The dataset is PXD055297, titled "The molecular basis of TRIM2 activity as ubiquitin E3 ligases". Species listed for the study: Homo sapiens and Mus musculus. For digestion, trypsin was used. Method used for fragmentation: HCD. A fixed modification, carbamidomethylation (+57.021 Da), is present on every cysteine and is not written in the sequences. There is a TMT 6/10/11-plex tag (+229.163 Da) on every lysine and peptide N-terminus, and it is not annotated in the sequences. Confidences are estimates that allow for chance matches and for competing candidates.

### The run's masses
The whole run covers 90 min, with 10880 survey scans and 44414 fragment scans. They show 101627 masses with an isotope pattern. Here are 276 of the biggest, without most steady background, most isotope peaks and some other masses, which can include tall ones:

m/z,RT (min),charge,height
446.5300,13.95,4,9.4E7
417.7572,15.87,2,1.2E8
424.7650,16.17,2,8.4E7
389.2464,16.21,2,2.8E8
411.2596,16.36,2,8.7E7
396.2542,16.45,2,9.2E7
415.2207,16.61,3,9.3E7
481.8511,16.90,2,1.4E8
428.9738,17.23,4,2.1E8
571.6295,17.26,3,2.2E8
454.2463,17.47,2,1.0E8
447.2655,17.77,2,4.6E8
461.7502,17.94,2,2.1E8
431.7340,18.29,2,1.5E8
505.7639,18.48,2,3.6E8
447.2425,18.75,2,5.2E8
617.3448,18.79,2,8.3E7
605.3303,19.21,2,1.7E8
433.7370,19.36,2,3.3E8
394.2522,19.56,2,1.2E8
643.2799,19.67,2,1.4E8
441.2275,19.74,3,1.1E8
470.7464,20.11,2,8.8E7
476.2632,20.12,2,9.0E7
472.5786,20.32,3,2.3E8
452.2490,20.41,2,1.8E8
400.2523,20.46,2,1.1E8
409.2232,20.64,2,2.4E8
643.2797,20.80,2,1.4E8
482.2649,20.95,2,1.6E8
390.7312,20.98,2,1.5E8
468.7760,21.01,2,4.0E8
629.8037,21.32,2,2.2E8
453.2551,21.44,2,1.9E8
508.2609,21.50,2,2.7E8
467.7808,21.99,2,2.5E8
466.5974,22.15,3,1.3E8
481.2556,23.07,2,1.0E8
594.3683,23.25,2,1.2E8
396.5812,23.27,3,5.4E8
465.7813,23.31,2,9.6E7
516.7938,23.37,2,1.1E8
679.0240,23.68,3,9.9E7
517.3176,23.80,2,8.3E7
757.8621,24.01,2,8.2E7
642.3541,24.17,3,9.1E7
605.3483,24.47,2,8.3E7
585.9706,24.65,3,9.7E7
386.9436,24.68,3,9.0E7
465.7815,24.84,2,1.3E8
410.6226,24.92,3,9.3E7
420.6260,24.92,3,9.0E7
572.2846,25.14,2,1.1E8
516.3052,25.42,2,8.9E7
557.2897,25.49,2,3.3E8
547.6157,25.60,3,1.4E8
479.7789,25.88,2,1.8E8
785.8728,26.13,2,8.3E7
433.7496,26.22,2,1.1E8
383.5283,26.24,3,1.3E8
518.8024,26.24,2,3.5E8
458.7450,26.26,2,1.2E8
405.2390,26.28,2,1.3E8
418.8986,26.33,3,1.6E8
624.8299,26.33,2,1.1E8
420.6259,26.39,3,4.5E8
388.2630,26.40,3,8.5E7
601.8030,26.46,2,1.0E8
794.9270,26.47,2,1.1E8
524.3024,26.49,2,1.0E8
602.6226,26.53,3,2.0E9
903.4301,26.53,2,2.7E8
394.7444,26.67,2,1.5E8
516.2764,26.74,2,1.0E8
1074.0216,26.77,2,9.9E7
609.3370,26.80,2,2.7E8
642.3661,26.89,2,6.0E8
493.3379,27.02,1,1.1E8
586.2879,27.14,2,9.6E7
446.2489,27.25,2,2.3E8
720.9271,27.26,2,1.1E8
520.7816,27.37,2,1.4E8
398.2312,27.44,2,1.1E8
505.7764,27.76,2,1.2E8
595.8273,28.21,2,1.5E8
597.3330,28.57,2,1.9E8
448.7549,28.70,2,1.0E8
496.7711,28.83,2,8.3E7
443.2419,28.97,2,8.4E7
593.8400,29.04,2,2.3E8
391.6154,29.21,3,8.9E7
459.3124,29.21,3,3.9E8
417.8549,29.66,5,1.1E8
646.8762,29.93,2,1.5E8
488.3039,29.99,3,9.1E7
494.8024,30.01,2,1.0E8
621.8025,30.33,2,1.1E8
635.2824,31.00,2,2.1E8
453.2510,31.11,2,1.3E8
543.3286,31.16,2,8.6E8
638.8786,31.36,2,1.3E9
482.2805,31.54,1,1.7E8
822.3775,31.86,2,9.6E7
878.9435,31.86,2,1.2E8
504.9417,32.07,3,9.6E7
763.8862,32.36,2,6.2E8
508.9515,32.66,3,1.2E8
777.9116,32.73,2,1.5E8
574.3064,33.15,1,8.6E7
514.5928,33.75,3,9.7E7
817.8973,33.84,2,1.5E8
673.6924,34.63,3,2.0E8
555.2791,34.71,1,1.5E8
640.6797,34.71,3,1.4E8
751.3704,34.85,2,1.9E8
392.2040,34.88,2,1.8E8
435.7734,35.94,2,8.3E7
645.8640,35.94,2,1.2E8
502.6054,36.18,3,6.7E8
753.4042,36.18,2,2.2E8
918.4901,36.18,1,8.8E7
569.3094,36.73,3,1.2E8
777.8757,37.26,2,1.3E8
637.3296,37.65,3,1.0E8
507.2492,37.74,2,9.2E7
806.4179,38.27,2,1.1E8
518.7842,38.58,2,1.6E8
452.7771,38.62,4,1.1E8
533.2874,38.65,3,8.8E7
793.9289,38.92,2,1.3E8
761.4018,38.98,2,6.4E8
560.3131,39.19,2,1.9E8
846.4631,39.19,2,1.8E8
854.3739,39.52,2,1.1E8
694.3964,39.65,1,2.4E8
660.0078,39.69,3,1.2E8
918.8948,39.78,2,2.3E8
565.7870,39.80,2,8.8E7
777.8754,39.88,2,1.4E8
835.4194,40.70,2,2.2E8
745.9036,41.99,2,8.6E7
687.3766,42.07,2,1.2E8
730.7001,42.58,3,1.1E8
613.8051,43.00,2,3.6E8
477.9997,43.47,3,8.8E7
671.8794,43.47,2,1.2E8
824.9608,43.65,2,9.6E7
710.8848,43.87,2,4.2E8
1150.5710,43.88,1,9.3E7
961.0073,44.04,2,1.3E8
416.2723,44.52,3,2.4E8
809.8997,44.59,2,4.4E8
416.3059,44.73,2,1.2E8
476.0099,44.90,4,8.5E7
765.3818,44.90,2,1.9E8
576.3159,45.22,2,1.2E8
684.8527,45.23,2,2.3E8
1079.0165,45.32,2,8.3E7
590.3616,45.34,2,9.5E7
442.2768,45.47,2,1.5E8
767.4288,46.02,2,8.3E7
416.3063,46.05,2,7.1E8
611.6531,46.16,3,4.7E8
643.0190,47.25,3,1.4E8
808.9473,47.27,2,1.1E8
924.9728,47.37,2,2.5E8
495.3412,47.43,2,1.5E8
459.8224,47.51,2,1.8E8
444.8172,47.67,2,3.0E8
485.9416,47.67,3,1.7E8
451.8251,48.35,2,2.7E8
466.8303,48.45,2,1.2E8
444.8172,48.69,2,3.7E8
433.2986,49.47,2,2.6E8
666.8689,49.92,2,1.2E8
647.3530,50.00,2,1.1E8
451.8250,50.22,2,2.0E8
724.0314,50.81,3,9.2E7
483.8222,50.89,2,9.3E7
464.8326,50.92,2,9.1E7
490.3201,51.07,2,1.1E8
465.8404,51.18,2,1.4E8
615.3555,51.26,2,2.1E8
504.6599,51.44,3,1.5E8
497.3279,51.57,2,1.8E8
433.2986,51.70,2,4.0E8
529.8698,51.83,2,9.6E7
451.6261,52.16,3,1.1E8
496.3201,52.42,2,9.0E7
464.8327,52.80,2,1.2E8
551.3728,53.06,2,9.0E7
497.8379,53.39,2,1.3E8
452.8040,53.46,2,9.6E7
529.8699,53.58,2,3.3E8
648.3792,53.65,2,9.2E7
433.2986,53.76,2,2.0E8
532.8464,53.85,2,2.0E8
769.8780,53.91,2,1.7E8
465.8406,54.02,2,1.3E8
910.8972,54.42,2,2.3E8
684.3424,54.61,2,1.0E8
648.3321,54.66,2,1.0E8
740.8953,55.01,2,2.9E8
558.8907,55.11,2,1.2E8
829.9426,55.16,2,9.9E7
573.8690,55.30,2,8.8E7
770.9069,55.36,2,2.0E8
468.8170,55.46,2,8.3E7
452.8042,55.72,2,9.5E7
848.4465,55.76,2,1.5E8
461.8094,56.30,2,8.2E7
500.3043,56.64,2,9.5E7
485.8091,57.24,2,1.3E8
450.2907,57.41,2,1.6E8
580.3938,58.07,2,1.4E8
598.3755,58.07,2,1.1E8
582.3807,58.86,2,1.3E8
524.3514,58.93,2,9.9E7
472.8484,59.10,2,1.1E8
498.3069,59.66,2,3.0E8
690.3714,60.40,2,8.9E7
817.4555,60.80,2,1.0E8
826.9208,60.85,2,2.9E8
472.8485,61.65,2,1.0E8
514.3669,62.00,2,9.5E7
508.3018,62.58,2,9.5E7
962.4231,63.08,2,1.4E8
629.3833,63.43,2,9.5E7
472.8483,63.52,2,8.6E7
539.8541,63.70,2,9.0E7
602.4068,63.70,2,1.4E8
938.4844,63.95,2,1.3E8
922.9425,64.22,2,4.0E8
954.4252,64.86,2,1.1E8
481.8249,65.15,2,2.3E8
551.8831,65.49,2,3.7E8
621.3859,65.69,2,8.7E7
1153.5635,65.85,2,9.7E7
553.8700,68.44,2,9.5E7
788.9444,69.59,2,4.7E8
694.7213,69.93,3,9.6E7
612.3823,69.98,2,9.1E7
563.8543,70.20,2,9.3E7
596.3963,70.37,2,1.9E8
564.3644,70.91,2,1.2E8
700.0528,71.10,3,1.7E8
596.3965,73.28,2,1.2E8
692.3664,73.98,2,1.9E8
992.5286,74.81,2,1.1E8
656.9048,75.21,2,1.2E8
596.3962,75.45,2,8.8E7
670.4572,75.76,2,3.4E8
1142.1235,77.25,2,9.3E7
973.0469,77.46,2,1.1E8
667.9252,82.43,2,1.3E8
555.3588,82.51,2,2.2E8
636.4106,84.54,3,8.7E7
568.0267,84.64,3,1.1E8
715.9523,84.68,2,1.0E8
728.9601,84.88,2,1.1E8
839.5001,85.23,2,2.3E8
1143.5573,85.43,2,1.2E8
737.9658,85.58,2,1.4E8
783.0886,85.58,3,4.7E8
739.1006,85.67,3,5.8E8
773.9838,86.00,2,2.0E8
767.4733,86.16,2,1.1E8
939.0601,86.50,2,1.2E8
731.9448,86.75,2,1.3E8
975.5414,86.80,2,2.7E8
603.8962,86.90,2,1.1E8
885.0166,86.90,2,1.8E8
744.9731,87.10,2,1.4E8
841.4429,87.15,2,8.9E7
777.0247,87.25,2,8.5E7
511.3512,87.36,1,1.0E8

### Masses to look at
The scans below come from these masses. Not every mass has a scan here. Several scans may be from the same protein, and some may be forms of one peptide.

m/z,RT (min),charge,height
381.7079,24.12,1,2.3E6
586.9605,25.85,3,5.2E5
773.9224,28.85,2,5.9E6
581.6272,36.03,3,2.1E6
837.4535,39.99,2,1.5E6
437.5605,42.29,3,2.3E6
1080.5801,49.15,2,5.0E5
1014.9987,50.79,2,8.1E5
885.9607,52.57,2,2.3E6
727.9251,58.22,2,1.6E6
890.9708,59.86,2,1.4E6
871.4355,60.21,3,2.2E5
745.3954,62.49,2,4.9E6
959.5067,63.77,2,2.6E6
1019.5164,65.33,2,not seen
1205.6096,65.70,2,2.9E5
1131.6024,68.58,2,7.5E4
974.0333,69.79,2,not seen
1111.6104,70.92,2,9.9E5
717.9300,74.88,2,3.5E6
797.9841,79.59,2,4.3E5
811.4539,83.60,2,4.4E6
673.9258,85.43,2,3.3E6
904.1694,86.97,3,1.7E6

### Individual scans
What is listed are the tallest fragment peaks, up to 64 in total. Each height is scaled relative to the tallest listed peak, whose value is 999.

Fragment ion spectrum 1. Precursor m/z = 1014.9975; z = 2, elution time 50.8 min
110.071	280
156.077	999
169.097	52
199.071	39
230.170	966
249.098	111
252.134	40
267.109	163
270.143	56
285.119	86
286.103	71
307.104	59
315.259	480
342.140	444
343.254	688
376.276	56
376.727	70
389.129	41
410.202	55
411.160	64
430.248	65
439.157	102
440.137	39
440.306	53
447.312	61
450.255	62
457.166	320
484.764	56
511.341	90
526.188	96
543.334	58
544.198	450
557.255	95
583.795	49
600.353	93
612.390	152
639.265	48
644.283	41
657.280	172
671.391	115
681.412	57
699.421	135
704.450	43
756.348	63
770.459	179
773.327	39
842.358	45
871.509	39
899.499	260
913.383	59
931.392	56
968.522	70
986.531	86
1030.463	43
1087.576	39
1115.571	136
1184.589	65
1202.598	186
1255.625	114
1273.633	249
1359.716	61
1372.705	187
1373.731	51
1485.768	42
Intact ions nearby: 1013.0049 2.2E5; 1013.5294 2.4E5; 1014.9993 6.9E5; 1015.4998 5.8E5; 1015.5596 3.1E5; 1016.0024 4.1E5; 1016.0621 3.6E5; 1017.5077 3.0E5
Rank 1: LPATSAESESAVISDGEH - 99%
From: Hydroxymethylglutaryl-coenzyme A synthase C-terminal domain-containing protein (Hmgcs1, Q3UJQ2)
Fragment annotation: immonium H (110.071), y1 (156.077), internal-PA (169.097), intact tag (230.170), internal-PAT-18 (252.134), y2-18 (267.109), internal-PAT (270.143), y2 (285.119), a1 (315.259), y3 (342.140), b1 (343.254), internal-SDGE (389.129), y4-18 (439.157), b2 (440.306), y4 (457.166), b3 (511.341), y5-18 (526.188), y5 (544.198), internal-PATSAE (557.255), b4 (612.390), y6-18 (639.265), y6 (657.280), b5-18 (681.412), b5 (699.421), y7 (756.348), b6 (770.459), a7 (871.509), b7 (899.499), b8-18 (968.522), b8 (986.531), a9 (1087.576), b9 (1115.571), b10-18 (1184.589), b10 (1202.598), b11-18 (1255.625), b11 (1273.633), b12 (1372.705)
Further peaks fit a co-eluting peptide: EALGAPEAAASEGTVAK, charge 2, m/z 1015.56; its peaks: y1 (376.276), b2 (430.248), y2 (447.312), b3 (543.334), b4 (600.353), b5 (671.391), y5 (704.450)

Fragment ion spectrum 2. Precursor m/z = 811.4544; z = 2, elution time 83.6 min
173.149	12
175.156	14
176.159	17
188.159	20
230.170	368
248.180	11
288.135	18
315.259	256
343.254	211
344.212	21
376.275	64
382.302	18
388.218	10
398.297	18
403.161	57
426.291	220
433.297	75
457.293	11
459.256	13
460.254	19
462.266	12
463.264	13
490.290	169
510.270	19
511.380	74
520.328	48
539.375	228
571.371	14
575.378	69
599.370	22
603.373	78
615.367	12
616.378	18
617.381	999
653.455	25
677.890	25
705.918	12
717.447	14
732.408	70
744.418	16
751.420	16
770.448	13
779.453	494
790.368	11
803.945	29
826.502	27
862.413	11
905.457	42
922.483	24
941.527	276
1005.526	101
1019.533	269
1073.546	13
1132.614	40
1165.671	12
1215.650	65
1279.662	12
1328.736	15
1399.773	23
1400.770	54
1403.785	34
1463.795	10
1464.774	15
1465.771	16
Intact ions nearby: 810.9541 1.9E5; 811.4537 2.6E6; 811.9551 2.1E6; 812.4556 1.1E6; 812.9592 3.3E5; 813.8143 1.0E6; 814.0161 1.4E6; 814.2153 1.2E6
Rank 1: IM(ox)LPW(kyn)DPSGK - 90%
From: Small ribosomal subunit protein uS3 (Rps3, P62908)
Fragment annotation: intact tag (230.170), internal-PW(kyn) (288.135), a1 (315.259), b1 (343.254), y1 (376.275), internal-PW(kyn)D (403.161), b2-64 (426.291), y2 (433.297), b2 (490.290), y7^2 (510.270), y3 (520.328), b3-64 (539.375), a3 (575.378), y4-18 (599.370), b3 (603.373), y4 (617.381), y5 (732.408), precursor-64^2 (779.453), b5-64 (826.502), y6-17 (905.457), y6 (922.483), b6-64 (941.527), b6 (1005.526), y7 (1019.533), y8 (1132.614), y9-64 (1215.650), y9 (1279.662)

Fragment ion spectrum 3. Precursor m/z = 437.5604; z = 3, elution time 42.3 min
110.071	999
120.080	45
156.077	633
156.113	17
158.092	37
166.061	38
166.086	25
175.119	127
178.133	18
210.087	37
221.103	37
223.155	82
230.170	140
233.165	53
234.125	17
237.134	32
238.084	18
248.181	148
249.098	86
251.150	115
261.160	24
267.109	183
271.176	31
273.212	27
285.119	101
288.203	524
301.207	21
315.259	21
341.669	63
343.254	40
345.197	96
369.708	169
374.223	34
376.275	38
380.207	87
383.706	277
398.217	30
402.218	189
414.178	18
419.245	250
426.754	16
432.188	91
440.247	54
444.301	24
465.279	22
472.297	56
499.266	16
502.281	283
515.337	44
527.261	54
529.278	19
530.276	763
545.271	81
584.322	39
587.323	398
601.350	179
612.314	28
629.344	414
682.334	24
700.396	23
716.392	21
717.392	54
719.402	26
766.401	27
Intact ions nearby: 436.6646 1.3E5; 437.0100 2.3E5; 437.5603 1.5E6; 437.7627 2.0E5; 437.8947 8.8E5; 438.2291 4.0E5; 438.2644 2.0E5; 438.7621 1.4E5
Rank 1: DGQVHLFEH - 99%
From: WD repeat-containing protein 43 (Wdr43, Q6ZQL4)
Fragment annotation: immonium H (110.071), immonium F (120.080), y1 (156.077), internal-HL-28 (223.155), intact tag (230.170), internal-LF-28 (233.165), internal-VH (237.134), internal-HL (251.150), internal-LF (261.160), y2-18 (267.109), y2 (285.119), y5^2 (341.669), b1 (345.197), a2 (374.223), b5^2 (383.706), internal-HLF (398.217), b2 (402.218), y3-18 (414.178), y3 (432.188), b6^2 (440.247), a3 (502.281), y4-18 (527.261), b3 (530.276), y4 (545.271), a4 (601.350), b4-17 (612.314), b4 (629.344), y5 (682.334), b5 (766.401)

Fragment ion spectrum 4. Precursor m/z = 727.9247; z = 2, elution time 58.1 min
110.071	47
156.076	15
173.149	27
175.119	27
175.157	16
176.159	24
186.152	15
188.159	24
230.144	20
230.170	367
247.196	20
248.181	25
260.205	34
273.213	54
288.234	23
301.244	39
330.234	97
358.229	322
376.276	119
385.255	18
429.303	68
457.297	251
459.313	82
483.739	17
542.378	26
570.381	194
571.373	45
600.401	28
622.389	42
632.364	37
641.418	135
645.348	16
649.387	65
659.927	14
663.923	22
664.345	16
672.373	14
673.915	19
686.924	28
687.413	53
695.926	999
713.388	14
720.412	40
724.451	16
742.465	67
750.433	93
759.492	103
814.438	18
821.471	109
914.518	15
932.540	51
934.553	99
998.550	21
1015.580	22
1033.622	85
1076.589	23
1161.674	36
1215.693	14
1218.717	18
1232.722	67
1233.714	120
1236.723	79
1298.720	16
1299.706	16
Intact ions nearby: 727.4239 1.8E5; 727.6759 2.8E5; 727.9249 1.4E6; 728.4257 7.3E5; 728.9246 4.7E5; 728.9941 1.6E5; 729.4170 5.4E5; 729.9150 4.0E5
Rank 1: QVLATW(kyn)M(ox)K - 90%
From: 5'-nucleotidase domain containing 2 (Nt5dc2, A0A2I3BR81)
Fragment annotation: intact tag (230.170), a1 (330.234), b1 (358.229), y1 (376.276), a2 (429.303), b2 (457.297), y2-64 (459.313), b3 (570.381), b4 (641.418), y3-64 (649.387), precursor-64^2 (695.926), y3 (713.388), b5-18 (724.451), b5 (742.465), y4-64 (750.433), y4 (814.438), y5-64 (821.471), b6 (932.540), y6-64 (934.553), y6 (998.550), b7-64 (1015.580), y7-64 (1033.622)

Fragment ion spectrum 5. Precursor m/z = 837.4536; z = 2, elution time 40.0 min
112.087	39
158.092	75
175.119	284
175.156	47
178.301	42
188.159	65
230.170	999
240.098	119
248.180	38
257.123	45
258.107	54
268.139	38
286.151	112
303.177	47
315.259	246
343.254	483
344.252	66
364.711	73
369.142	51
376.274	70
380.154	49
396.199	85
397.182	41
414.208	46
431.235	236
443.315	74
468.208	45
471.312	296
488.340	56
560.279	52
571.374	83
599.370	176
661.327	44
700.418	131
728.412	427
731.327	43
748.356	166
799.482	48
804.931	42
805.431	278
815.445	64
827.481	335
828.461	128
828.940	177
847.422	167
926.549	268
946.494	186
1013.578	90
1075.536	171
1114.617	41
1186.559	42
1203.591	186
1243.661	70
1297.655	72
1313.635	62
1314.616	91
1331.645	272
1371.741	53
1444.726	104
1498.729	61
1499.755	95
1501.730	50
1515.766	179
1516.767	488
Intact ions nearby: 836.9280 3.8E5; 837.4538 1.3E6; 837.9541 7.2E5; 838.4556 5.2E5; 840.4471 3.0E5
Rank 1: LQQEVVSTEQQR - 99%
From: A-kinase anchor protein 9 (Akap9, Q70FJ1)
Fragment annotation: immonium R-17 (112.087), y1-17 (158.092), y1 (175.119), intact tag (230.170), internal-QE-18 (240.098), internal-QQ (257.123), internal-QE (258.107), y2-17 (286.151), y2 (303.177), a1 (315.259), b1 (343.254), y3-17 (414.208), y3 (431.235), a2 (443.315), b2 (471.312), y4 (560.279), a3 (571.374), b3 (599.370), y5 (661.327), a4 (700.418), b4 (728.412), y6-17 (731.327), y6 (748.356), a5 (799.482), b5 (827.481), precursor-17^2 (828.940), y7 (847.422), b6 (926.549), y8 (946.494), b7 (1013.578), y9 (1075.536), b8 (1114.617), y10-17 (1186.559), y10 (1203.591), b9 (1243.661), y11-18 (1313.635), y11-17 (1314.616), y11 (1331.645), b10 (1371.741)

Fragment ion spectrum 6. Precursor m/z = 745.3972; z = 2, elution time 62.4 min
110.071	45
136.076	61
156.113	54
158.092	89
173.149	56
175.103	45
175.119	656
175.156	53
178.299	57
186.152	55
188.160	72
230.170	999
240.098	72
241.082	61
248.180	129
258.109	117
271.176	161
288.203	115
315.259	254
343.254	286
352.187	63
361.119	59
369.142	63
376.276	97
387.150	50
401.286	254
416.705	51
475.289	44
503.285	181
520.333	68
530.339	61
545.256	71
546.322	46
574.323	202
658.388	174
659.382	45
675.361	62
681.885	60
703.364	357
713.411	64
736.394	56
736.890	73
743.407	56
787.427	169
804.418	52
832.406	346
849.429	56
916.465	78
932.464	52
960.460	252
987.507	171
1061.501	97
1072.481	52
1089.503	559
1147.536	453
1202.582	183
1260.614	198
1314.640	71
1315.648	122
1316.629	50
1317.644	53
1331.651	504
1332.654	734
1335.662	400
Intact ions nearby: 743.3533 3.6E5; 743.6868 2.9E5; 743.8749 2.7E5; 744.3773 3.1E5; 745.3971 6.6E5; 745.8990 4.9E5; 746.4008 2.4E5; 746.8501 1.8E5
Rank 1: LCAEEQELLR - 99%
From: Cell division cycle protein 16 homolog (Cdc16, Q8R349)
Fragment annotation: y1-17 (158.092), y1 (175.119), intact tag (230.170), internal-EQ-18 (240.098), internal-EQ (258.109), y2-17 (271.176), y2 (288.203), a1 (315.259), b1 (343.254), internal-CAE (361.119), internal-EEQ-18 (369.142), internal-EEQ (387.150), y3 (401.286), a2 (475.289), b2 (503.285), a3 (546.322), b3 (574.323), y5 (658.388), b4 (703.364), precursor-18^2 (736.394), precursor-17^2 (736.890), y6 (787.427), b5 (832.406), y7 (916.465), a6 (932.464), b6 (960.460), y8 (987.507), b7-17 (1072.481), b7 (1089.503), y9 (1147.536), b8 (1202.582)

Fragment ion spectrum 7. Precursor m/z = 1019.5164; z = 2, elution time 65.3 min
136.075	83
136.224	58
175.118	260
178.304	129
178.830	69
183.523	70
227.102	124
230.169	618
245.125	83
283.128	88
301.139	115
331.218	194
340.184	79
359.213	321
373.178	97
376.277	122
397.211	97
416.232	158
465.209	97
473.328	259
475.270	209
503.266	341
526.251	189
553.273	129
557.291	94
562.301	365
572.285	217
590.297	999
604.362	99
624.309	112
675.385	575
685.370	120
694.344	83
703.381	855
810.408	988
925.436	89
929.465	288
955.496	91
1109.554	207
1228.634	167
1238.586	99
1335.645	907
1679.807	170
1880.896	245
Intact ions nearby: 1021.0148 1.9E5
Rank 1: EGSSIPELADSVAYQSR - 99%
From: A-kinase anchor protein 9 (Akap9, Q70FJ1)
Fragment annotation: immonium Y (136.075), y1 (175.118), internal-PE (227.102), intact tag (230.169), y2-17 (245.125), a1 (331.218), internal-IPE (340.184), b1 (359.213), y3-17 (373.178), b2 (416.232), a3 (475.270), b3 (503.266), internal-PELAD (526.251), y4 (553.273), a4 (562.301), b4-18 (572.285), b4 (590.297), y5 (624.309), a5 (675.385), b5-18 (685.370), b5 (703.381), y7 (810.408), y8 (925.436), b7 (929.465), y10 (1109.554), b10 (1228.634), y11 (1238.586), y12 (1335.645), y16 (1679.807)

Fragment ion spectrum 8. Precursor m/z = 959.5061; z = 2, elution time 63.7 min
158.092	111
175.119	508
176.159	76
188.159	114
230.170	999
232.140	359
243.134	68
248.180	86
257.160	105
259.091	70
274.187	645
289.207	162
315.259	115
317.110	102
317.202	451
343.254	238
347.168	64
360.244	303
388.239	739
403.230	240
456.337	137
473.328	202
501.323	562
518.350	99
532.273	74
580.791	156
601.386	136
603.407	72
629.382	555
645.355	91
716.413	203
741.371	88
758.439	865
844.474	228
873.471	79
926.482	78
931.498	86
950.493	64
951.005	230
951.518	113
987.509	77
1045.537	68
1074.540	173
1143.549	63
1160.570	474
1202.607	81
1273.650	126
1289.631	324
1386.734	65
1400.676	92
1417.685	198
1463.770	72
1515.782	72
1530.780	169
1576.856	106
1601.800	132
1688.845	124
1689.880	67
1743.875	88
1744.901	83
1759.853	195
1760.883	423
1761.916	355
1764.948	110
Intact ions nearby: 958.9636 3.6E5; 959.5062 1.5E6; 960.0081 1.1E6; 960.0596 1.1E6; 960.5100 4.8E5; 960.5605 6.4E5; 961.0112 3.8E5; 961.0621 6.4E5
Rank 1: SALQSQSNDLLEEVR - 99%
From: A-kinase anchor protein 9 (Akap9, Q70FJ1)
Fragment annotation: y1-17 (158.092), y1 (175.119), intact tag (230.170), internal-LE (243.134), y2-17 (257.160), internal-EE (259.091), y2 (274.187), a1 (289.207), internal-SND (317.110), b1 (317.202), a2 (360.244), b2 (388.239), y3 (403.230), a3 (473.328), b3 (501.323), y4 (532.273), a4 (601.386), b4 (629.382), y5 (645.355), b5 (716.413), y6 (758.439), b6 (844.474), y7 (873.471), b7 (931.498), precursor-18^2 (950.493), precursor-17^2 (951.005), y8 (987.509), b8 (1045.537), y9 (1074.540), b9-17 (1143.549), b9 (1160.570), y10 (1202.607), b10 (1273.650), y11 (1289.631), b11 (1386.734), y12-17 (1400.676), y12 (1417.685), b12 (1515.782), y13 (1530.780), y14 (1601.800), b14 (1743.875)

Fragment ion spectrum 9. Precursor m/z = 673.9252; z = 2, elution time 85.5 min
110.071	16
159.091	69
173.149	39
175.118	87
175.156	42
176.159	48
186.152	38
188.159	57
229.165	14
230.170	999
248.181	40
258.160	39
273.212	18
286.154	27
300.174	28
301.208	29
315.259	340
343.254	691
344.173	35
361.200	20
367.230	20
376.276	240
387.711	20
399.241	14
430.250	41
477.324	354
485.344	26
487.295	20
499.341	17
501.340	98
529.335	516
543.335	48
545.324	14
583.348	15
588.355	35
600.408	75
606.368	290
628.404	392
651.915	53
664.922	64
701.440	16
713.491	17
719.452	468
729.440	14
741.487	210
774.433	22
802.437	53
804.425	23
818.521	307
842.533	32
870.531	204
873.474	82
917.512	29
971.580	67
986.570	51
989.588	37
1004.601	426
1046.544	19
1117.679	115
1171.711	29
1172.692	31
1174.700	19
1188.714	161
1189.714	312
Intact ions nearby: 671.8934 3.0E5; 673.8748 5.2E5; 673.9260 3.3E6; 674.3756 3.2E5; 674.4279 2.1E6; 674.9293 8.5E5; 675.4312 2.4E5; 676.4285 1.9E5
Rank 1: LWVLETK - 99%
From: WD repeat-containing protein 43 (Wdr43, Q6ZQL4)
Fragment annotation: immonium W (159.091), intact tag (230.170), internal-WV-28 (258.160), internal-WV (286.154), a1 (315.259), b1 (343.254), y1 (376.276), internal-WVL (399.241), y2 (477.324), a2 (501.340), b2 (529.335), y3-18 (588.355), a3 (600.408), y3 (606.368), b3 (628.404), precursor-18^2 (664.922), y4-18 (701.440), a4 (713.491), y4 (719.452), b4 (741.487), y5 (818.521), a5 (842.533), b5 (870.531), b6 (971.580), y6 (1004.601)

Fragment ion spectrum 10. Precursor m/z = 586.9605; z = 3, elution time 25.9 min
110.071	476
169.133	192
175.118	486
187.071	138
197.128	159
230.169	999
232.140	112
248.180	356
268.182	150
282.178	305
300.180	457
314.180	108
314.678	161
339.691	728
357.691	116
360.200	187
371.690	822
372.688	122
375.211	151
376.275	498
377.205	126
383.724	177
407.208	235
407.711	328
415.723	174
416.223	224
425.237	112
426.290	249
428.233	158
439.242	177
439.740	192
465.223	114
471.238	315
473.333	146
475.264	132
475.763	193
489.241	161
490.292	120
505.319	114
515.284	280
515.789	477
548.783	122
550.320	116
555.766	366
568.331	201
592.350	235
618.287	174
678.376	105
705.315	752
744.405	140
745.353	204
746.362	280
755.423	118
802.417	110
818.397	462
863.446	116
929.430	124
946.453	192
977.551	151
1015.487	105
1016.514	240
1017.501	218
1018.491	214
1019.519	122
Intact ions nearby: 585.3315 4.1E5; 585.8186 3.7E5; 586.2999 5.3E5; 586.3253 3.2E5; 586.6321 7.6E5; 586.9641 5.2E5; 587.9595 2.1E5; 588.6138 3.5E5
Rank 1: M(ox)LHDAQLSEEQGR - 99%
From: A-kinase anchor protein 9 (Akap9, Q70FJ1)
Fragment annotation: immonium H (110.071), y1 (175.118), intact tag (230.169), y2 (232.140), b3^2 (314.180), y3 (360.200), b4^2 (371.690), b1 (377.205), b5^2 (407.208), b2-64 (426.290), y8-17^2 (465.223), b6^2 (471.238), y4 (489.241), b2 (490.292), y5 (618.287), b4-64 (678.376), y6 (705.315), y7 (818.397), y8-17 (929.430), y8 (946.453), y9 (1017.501)

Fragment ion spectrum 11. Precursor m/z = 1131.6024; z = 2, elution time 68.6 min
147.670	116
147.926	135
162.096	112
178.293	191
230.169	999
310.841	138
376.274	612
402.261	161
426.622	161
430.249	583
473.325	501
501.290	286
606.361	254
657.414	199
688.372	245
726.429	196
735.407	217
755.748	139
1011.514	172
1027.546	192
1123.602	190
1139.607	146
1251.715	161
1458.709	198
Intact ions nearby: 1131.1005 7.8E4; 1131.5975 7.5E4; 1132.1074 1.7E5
Rank 1: AEAGPVEQQFLQETEK - 90%
From: A-kinase anchor protein 9 (Akap9, Q70FJ1)
Fragment annotation: intact tag (230.169), y1 (376.274), a2 (402.261), b2 (430.249), b3 (501.290), y3 (606.361), y4 (735.407), b8 (1011.514), y7 (1123.602), b9 (1139.607)

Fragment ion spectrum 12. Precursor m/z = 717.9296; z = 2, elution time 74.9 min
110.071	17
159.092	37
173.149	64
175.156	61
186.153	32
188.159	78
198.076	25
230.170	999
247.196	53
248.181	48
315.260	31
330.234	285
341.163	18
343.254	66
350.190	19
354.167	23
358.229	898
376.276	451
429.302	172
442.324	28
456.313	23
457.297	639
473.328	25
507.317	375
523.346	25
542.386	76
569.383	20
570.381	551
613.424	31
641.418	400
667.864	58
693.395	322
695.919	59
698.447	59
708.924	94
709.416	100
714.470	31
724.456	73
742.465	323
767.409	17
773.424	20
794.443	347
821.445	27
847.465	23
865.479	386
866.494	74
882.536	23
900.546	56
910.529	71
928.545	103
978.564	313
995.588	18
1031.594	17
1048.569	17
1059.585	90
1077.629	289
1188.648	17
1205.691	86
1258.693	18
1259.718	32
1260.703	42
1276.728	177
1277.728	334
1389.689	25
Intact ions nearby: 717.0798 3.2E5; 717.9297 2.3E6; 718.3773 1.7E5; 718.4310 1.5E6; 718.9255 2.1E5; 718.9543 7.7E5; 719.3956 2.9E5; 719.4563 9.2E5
Against scan 4, this peptide measures about 19.99 Da lighter. Shared peaks include that scan's b1, b2, b3, b4, b5 and y1. Shifted by that mass: scan 4's y3 to 693.395, y4 to 794.443, y6 to 978.564.
Rank 1: QVLATWMK - 99%
From: 5'-nucleotidase domain containing 2 (Nt5dc2, A0A2I3BR81)
Fragment annotation: immonium W (159.092), intact tag (230.170), a1 (330.234), b1 (358.229), y1 (376.276), a2 (429.302), b2 (457.297), y2 (507.317), a3 (542.386), b3 (570.381), a4 (613.424), b4 (641.418), y3 (693.395), precursor-18^2 (708.924), precursor-17^2 (709.416), a5 (714.470), b5-18 (724.456), b5 (742.465), y4 (794.443), y5-18 (847.465), y5 (865.479), a6 (900.546), b6-18 (910.529), b6 (928.545), y6 (978.564), a7 (1031.594), b7 (1059.585), y7 (1077.629)

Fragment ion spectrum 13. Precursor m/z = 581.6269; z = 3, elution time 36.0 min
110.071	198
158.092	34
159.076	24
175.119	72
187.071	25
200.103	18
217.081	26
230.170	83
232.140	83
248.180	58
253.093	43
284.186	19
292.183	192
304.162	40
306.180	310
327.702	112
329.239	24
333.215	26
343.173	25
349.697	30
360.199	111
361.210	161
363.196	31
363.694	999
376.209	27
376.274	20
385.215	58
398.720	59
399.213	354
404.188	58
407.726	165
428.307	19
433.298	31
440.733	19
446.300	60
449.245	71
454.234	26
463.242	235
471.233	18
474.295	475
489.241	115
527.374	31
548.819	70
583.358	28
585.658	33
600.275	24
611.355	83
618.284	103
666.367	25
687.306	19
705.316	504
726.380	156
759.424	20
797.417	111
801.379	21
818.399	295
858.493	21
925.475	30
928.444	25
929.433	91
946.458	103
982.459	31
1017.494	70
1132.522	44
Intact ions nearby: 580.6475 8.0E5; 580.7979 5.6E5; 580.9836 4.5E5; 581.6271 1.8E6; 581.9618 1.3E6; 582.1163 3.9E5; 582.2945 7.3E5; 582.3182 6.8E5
Compared with scan 10, the neutral mass is about 16.00 Da lighter. Shared peaks include scan 10's y2, y3, y4, y5, y6, y7, y8 and y9. Moved by the same mass, divided by the ion's charge: that scan's b1 to 361.210, b2 to 474.295, b3^2 to 306.180, b4^2 to 363.694, b5^2 to 399.213.
Rank 1: MLHDAQLSEEQGR - 99%
From: A-kinase anchor protein 9 (Akap9, Q70FJ1)
Fragment annotation: immonium H (110.071), y1-17 (158.092), internal-DA-28 (159.076), y1 (175.119), internal-DA (187.071), internal-AQ (200.103), internal-SE (217.081), intact tag (230.170), y2 (232.140), internal-HD (253.093), b3^2 (306.180), a1 (333.215), y3-17 (343.173), y3 (360.199), b1 (361.210), b4^2 (363.694), b5^2 (399.213), a2 (446.300), b6-18^2 (454.234), b6^2 (463.242), y4-18 (471.233), b2 (474.295), y4 (489.241), a3 (583.358), y5-18 (600.275), b3 (611.355), y5 (618.284), y6-18 (687.306), y6 (705.316), b4 (726.380), b5 (797.417), y7-17 (801.379), y7 (818.399), b6 (925.475), y8-18 (928.444), y8-17 (929.433), y8 (946.458), y9 (1017.494), y10 (1132.522)

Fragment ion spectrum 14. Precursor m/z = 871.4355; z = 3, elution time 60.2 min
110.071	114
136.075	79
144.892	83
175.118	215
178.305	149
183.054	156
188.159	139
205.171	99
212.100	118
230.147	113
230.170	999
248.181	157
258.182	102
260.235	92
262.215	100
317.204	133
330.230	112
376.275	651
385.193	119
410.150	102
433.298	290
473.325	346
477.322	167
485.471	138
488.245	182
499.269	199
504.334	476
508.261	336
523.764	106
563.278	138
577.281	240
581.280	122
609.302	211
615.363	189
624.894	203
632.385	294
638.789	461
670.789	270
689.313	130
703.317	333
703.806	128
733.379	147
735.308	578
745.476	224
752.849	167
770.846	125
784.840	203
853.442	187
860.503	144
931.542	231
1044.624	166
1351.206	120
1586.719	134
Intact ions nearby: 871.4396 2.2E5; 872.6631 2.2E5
Rank 1: no peptide assigned

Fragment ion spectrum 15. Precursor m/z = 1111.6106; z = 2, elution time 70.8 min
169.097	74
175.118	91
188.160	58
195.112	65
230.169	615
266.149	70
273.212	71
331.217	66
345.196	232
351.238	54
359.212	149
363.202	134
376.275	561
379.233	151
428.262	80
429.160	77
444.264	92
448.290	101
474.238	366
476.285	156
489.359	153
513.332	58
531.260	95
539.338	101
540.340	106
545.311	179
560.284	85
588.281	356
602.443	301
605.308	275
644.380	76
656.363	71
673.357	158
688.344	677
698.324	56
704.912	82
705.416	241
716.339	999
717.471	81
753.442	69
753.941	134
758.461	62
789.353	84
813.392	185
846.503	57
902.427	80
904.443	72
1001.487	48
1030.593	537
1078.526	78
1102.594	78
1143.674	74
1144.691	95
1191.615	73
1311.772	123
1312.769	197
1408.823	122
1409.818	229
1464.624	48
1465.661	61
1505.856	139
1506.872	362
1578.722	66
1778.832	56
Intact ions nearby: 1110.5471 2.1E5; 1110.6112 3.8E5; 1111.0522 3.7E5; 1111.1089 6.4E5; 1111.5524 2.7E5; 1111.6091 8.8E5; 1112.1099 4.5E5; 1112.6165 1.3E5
Rank 1: EDGGQPPPALPSEDLLK at M+1 - 99%
From: A-kinase anchor protein 9 (Akap9, Q70FJ1)
Fragment annotation: internal-PA (169.097), internal-PP (195.112), intact tag (230.169), internal-PPA (266.149), a1 (331.217), b1 (359.212), internal-PPPA (363.202), y1 (376.275), internal-PPAL (379.233), internal-PSED (429.160), b2 (474.238), internal-PPPAL (476.285), y2 (489.359), b3 (531.260), a4 (560.284), b4 (588.281), y3 (602.443), a5 (688.344), b5-18 (698.324), y11^2 (704.912), y11^2 isotope (705.416), b5 (716.339), y4 (717.471), y12^2 (753.442), y12^2 isotope (753.941), b6 (813.392), y5 (846.503), y7 (1030.593), b9 (1078.526), precursor-17^2 (1102.594), y8 (1143.674), b10 (1191.615), y10 (1311.772), y10 isotope (1312.769), y11 (1408.823), y11 isotope (1409.818)

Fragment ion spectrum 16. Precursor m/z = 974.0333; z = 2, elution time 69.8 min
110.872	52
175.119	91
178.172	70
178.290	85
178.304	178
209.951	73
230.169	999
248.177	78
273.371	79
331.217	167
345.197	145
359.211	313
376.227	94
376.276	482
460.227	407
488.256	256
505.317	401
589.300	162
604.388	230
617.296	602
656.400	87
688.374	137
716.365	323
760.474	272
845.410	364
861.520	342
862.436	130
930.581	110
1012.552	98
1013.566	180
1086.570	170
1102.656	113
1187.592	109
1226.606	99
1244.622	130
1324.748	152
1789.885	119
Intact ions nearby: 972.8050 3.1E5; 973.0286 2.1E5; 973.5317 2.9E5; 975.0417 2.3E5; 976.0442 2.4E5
Rank 1: EEEVEQLTGVVEK - 99%
From: A-kinase anchor protein 9 (Akap9, Q70FJ1)
Fragment annotation: intact tag (230.169), a1 (331.217), b1 (359.211), y1 (376.276), b2 (488.256), y2 (505.317), a3 (589.300), y3 (604.388), b3 (617.296), a4 (688.374), b4 (716.365), y5 (760.474), b5 (845.410), y6 (861.520), y8 (1102.656), b8 (1187.592), b9-18 (1226.606), b9 (1244.622)

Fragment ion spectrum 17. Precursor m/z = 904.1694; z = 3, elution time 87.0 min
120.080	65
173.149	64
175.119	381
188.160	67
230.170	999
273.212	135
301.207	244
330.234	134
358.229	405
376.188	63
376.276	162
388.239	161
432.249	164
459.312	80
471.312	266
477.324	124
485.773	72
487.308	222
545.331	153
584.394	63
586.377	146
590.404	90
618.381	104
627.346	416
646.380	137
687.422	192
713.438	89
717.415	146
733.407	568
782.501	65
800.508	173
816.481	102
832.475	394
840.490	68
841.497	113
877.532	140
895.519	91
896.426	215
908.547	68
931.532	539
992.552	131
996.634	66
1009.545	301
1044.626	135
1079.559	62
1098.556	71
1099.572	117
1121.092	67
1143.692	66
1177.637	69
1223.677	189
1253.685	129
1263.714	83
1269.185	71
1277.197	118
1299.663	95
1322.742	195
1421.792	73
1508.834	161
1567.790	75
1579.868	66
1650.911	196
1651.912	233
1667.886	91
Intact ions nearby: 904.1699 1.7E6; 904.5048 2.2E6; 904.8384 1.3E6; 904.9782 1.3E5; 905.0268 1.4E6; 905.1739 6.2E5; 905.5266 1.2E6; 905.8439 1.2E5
Rank 1: QLFDVVIVQADKPNFFTDR - 99%
From: 5'-nucleotidase domain containing 2 (Nt5dc2, A0A2I3BR81)
Fragment annotation: immonium F (120.080), y1 (175.119), intact tag (230.170), a1 (330.234), b1 (358.229), internal-LFD (376.188), b2 (471.312), b3 (618.381), y8^2 (627.346), b4 (733.407), b5 (832.475), y7 (896.426), b7 (1044.626), b8 (1143.692), y8 (1253.685), y11 (1567.790)

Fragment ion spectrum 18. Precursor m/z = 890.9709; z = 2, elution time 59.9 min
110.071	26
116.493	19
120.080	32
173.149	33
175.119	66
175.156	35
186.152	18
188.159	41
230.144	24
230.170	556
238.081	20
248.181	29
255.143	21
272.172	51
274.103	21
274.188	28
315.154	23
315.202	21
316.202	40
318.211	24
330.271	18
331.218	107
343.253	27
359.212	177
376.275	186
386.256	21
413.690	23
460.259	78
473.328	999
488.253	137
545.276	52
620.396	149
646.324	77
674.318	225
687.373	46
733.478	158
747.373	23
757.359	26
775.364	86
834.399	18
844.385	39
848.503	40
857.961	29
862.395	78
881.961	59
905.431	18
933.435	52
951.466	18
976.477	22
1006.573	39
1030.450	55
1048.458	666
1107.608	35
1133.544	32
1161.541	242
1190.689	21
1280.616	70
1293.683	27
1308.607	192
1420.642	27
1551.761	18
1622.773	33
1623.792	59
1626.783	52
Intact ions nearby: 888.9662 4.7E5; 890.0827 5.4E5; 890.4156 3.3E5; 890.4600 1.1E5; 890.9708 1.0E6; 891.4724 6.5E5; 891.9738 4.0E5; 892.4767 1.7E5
Rank 1: EEGETSADLFPK - 99%
From: A-kinase anchor protein 9 (Akap9, Q70FJ1)
Fragment annotation: immonium F (120.080), intact tag (230.170), internal-SAD (274.103), a1 (331.218), b1 (359.212), y1 (376.275), a2 (460.259), y2 (473.328), b2 (488.253), b3 (545.276), y3 (620.396), a4 (646.324), b4 (674.318), y4 (733.478), a5 (747.373), b5-18 (757.359), b5 (775.364), a6 (834.399), b6-18 (844.385), y5 (848.503), b6 (862.395), precursor-18^2 (881.961), b7 (933.435), y7 (1006.573), b8-18 (1030.450), b8 (1048.458), a9 (1133.544), b9 (1161.541), a10 (1280.616), y10 (1293.683), b10 (1308.607)

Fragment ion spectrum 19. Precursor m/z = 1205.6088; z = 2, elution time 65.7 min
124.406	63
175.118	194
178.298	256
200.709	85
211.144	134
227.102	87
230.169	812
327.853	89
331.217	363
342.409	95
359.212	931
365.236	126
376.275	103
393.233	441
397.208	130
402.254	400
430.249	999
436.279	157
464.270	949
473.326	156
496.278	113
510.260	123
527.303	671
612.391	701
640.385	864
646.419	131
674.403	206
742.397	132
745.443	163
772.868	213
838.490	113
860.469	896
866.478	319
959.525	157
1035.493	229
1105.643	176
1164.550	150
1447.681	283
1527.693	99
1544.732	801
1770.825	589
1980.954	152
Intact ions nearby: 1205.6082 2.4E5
Rank 1: EAPIPEPPSVEVGGCSGLTER - 90%
From: A-kinase anchor protein 9 (Akap9, Q70FJ1)
Fragment annotation: y1 (175.118), internal-PI (211.144), internal-PE (227.102), intact tag (230.169), a1 (331.217), b1 (359.212), a2 (402.254), b2 (430.249), b3 (527.303), a4 (612.391), b4 (640.385), y15^2 (772.868), a6 (838.490), b6 (866.478), y10 (1035.493), y14 (1447.681), y15-17 (1527.693), y15 (1544.732), y17 (1770.825), y19 (1980.954)

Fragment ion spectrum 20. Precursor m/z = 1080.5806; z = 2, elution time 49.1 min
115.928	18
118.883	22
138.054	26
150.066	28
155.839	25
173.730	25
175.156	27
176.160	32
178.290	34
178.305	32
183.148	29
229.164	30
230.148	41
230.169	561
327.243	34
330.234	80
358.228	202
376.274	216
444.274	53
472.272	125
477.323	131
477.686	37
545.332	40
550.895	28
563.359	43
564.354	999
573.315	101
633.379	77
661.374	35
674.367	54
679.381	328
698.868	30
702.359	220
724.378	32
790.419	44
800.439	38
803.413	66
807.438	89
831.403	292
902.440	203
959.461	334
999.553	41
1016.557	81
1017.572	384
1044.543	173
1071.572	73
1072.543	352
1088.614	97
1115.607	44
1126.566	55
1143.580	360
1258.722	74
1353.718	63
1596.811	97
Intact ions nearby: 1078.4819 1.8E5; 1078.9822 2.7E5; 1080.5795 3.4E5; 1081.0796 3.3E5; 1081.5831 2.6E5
Rank 1: QNTEEAGLAPLQN(deam)STK - 99%
From: Cell division cycle protein 16 homolog (Cdc16, Q8R349)
Fragment annotation: intact tag (230.169), a1 (330.234), b1 (358.228), y1 (376.274), a2 (444.274), b2 (472.272), y2 (477.323), y3 (564.354), b3 (573.315), y4-18 (661.374), a4 (674.367), y4 (679.381), b4 (702.359), y5-17 (790.419), a5 (803.413), y5 (807.438), b5 (831.403), b6 (902.440), b7 (959.461), y7 (1017.572), precursor-18^2 (1071.572), b8 (1072.543), y8 (1088.614), b9 (1143.580), y10 (1258.722), b11 (1353.718), b13 (1596.811)

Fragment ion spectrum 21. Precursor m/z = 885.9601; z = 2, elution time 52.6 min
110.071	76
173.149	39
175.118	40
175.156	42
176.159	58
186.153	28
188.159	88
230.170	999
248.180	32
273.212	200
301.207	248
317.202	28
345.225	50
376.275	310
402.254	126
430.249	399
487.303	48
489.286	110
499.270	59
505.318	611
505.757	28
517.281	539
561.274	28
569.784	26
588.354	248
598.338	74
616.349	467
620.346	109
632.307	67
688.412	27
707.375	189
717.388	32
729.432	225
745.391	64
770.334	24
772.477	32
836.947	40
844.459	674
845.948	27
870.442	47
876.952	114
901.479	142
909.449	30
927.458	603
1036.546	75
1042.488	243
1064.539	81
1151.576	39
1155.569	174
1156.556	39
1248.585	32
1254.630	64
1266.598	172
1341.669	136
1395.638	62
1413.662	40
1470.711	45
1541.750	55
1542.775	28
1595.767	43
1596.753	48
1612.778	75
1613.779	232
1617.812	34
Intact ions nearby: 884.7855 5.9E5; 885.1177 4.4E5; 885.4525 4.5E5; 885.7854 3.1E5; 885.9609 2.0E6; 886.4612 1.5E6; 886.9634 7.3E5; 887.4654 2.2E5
Rank 1: AESVIDGYSDEK - 99%
From: A-kinase anchor protein 9 (Akap9, Q70FJ1)
Fragment annotation: intact tag (230.170), a1 (273.212), b1 (301.207), y1 (376.275), a2 (402.254), b2 (430.249), y2-18 (487.303), a3 (489.286), b3-18 (499.270), y2 (505.318), b3 (517.281), a4 (588.354), b4-18 (598.338), b4 (616.349), y3 (620.346), y4 (707.375), b5 (729.432), b6 (844.459), y5 (870.442), precursor-18^2 (876.952), b7 (901.479), y6-18 (909.449), y6 (927.458), a8 (1036.546), y7 (1042.488), b8 (1064.539), b9 (1151.576), y8 (1155.569), b10-18 (1248.585), y9 (1254.630), b10 (1266.598), y10 (1341.669), b11 (1395.638), y11 (1470.711)

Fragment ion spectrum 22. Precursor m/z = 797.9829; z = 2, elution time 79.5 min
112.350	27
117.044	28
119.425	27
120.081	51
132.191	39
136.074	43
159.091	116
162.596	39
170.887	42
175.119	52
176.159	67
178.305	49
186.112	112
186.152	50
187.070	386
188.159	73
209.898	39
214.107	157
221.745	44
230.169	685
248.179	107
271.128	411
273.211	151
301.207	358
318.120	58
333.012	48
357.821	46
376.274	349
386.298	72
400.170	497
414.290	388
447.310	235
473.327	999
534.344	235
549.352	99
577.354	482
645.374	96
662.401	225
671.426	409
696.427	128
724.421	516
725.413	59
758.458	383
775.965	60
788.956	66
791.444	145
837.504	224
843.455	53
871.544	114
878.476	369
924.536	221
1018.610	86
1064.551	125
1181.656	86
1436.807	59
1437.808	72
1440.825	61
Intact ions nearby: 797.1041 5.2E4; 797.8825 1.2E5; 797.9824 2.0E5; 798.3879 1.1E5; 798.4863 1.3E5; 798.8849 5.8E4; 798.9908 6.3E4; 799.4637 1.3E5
Rank 1: ALYFISPTPK - 99%
From: Syntaxin-binding protein 3 (Stxbp3, Q60770)
Fragment annotation: immonium F (120.081), immonium Y (136.074), intact tag (230.169), a1 (273.211), b1 (301.207), y1 (376.274), a2 (386.298), b2 (414.290), y2 (473.327), a3 (549.352), b3 (577.354), y4 (671.426), a4 (696.427), b4 (724.421), y5 (758.458), b5 (837.504), y6 (871.544), b6 (924.536), y7 (1018.610)

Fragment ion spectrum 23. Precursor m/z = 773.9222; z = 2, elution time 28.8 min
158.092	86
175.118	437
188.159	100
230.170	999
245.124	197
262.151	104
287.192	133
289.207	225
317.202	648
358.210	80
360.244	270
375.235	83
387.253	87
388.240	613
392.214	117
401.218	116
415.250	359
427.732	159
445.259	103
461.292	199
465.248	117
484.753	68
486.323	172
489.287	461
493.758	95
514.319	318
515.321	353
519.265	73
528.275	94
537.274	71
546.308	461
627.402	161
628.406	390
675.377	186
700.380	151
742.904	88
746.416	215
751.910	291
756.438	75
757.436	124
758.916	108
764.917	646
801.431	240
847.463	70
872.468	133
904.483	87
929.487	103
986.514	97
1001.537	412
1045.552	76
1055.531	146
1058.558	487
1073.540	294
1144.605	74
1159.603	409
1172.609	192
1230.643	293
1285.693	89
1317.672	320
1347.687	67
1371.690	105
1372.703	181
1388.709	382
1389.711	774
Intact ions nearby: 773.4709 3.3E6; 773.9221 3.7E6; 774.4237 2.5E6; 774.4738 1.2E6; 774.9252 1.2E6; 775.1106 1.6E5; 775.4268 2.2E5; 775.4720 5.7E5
Rank 1: SATGPGTAGGSVISR - 99%
From: Zinc finger protein 687 (Znf687, Q9D2D7)
Fragment annotation: y1-17 (158.092), y1 (175.118), intact tag (230.170), y2-17 (245.124), y2 (262.151), a1 (289.207), b1 (317.202), y3-17 (358.210), a2 (360.244), y3 (375.235), b2 (388.240), a3 (461.292), b3 (489.287), b4 (546.308), y7 (675.377), b6 (700.380), y8 (746.416), precursor-18^2 (764.917), b7 (801.431), y9 (847.463), b8 (872.468), y10 (904.483), b9 (929.487), b10 (986.514), y11 (1001.537), a11 (1045.552), b11-18 (1055.531), y12 (1058.558), b11 (1073.540), y13 (1159.603), b12 (1172.609), y14 (1230.643), b13 (1285.693)

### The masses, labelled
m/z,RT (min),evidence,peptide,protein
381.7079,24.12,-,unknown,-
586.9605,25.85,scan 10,M(ox)LHDAQLSEEQGR,Akap9
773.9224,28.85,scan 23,SATGPGTAGGSVISR,Znf687
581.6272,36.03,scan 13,MLHDAQLSEEQGR,Akap9
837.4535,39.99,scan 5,LQQEVVSTEQQR,Akap9
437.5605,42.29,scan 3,DGQVHLFEH,Wdr43
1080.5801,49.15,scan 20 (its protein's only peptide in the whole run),QNTEEAGLAPLQN(deam)STK,Cdc16 (rests on one peptide)
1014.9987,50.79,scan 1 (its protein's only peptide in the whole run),LPATSAESESAVISDGEH,Hmgcs1 (rests on one peptide)
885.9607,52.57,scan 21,AESVIDGYSDEK,Akap9
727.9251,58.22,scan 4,QVLATW(kyn)M(ox)K,Nt5dc2
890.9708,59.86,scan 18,EEGETSADLFPK,Akap9
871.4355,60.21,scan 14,unknown,-
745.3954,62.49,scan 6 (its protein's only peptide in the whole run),LCAEEQELLR,Cdc16 (rests on one peptide)
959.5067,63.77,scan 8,SALQSQSNDLLEEVR,Akap9
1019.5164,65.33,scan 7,EGSSIPELADSVAYQSR,Akap9
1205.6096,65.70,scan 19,EAPIPEPPSVEVGGCSGLTER,Akap9
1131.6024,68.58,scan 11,AEAGPVEQQFLQETEK,Akap9
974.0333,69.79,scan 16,EEEVEQLTGVVEK,Akap9
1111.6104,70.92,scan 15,EDGGQPPPALPSEDLLK at M+1,Akap9
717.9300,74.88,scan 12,QVLATWMK,Nt5dc2
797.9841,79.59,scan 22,ALYFISPTPK,Stxbp3
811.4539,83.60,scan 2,IM(ox)LPW(kyn)DPSGK,Rps3
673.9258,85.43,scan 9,LWVLETK,Wdr43
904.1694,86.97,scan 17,QLFDVVIVQADKPNFFTDR,Nt5dc2

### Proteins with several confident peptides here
- Scans 3 and 9: 2 peptides of WD repeat-containing protein 43 (Wdr43, Q6ZQL4). These scans cover residues 192-198 and 292-300 of its 677 residues.
- Scans 4, 12 and 17: 2 peptides of 5'-nucleotidase domain containing 2 (Nt5dc2, A0A2I3BR81). These scans cover residues 322-340 and 454-461 of its 553 residues.
- Scans 5, 7, 8, 10, 11, 13, 15, 16, 18, 19 and 21: 10 peptides of A-kinase anchor protein 9 (Akap9, Q70FJ1). These scans cover residues 503-517, 1880-1891, 1945-1960, 2306-2330, 2667-2687, 2786-2802, 2827-2838, 3173-3185 and 3221-3237 of its 3797 residues.
- Scans 6 and 20: 2 peptides of Cell division cycle protein 16 homolog (Cdc16, Q8R349). These scans cover residues 193-202 and 573-588 of its 620 residues.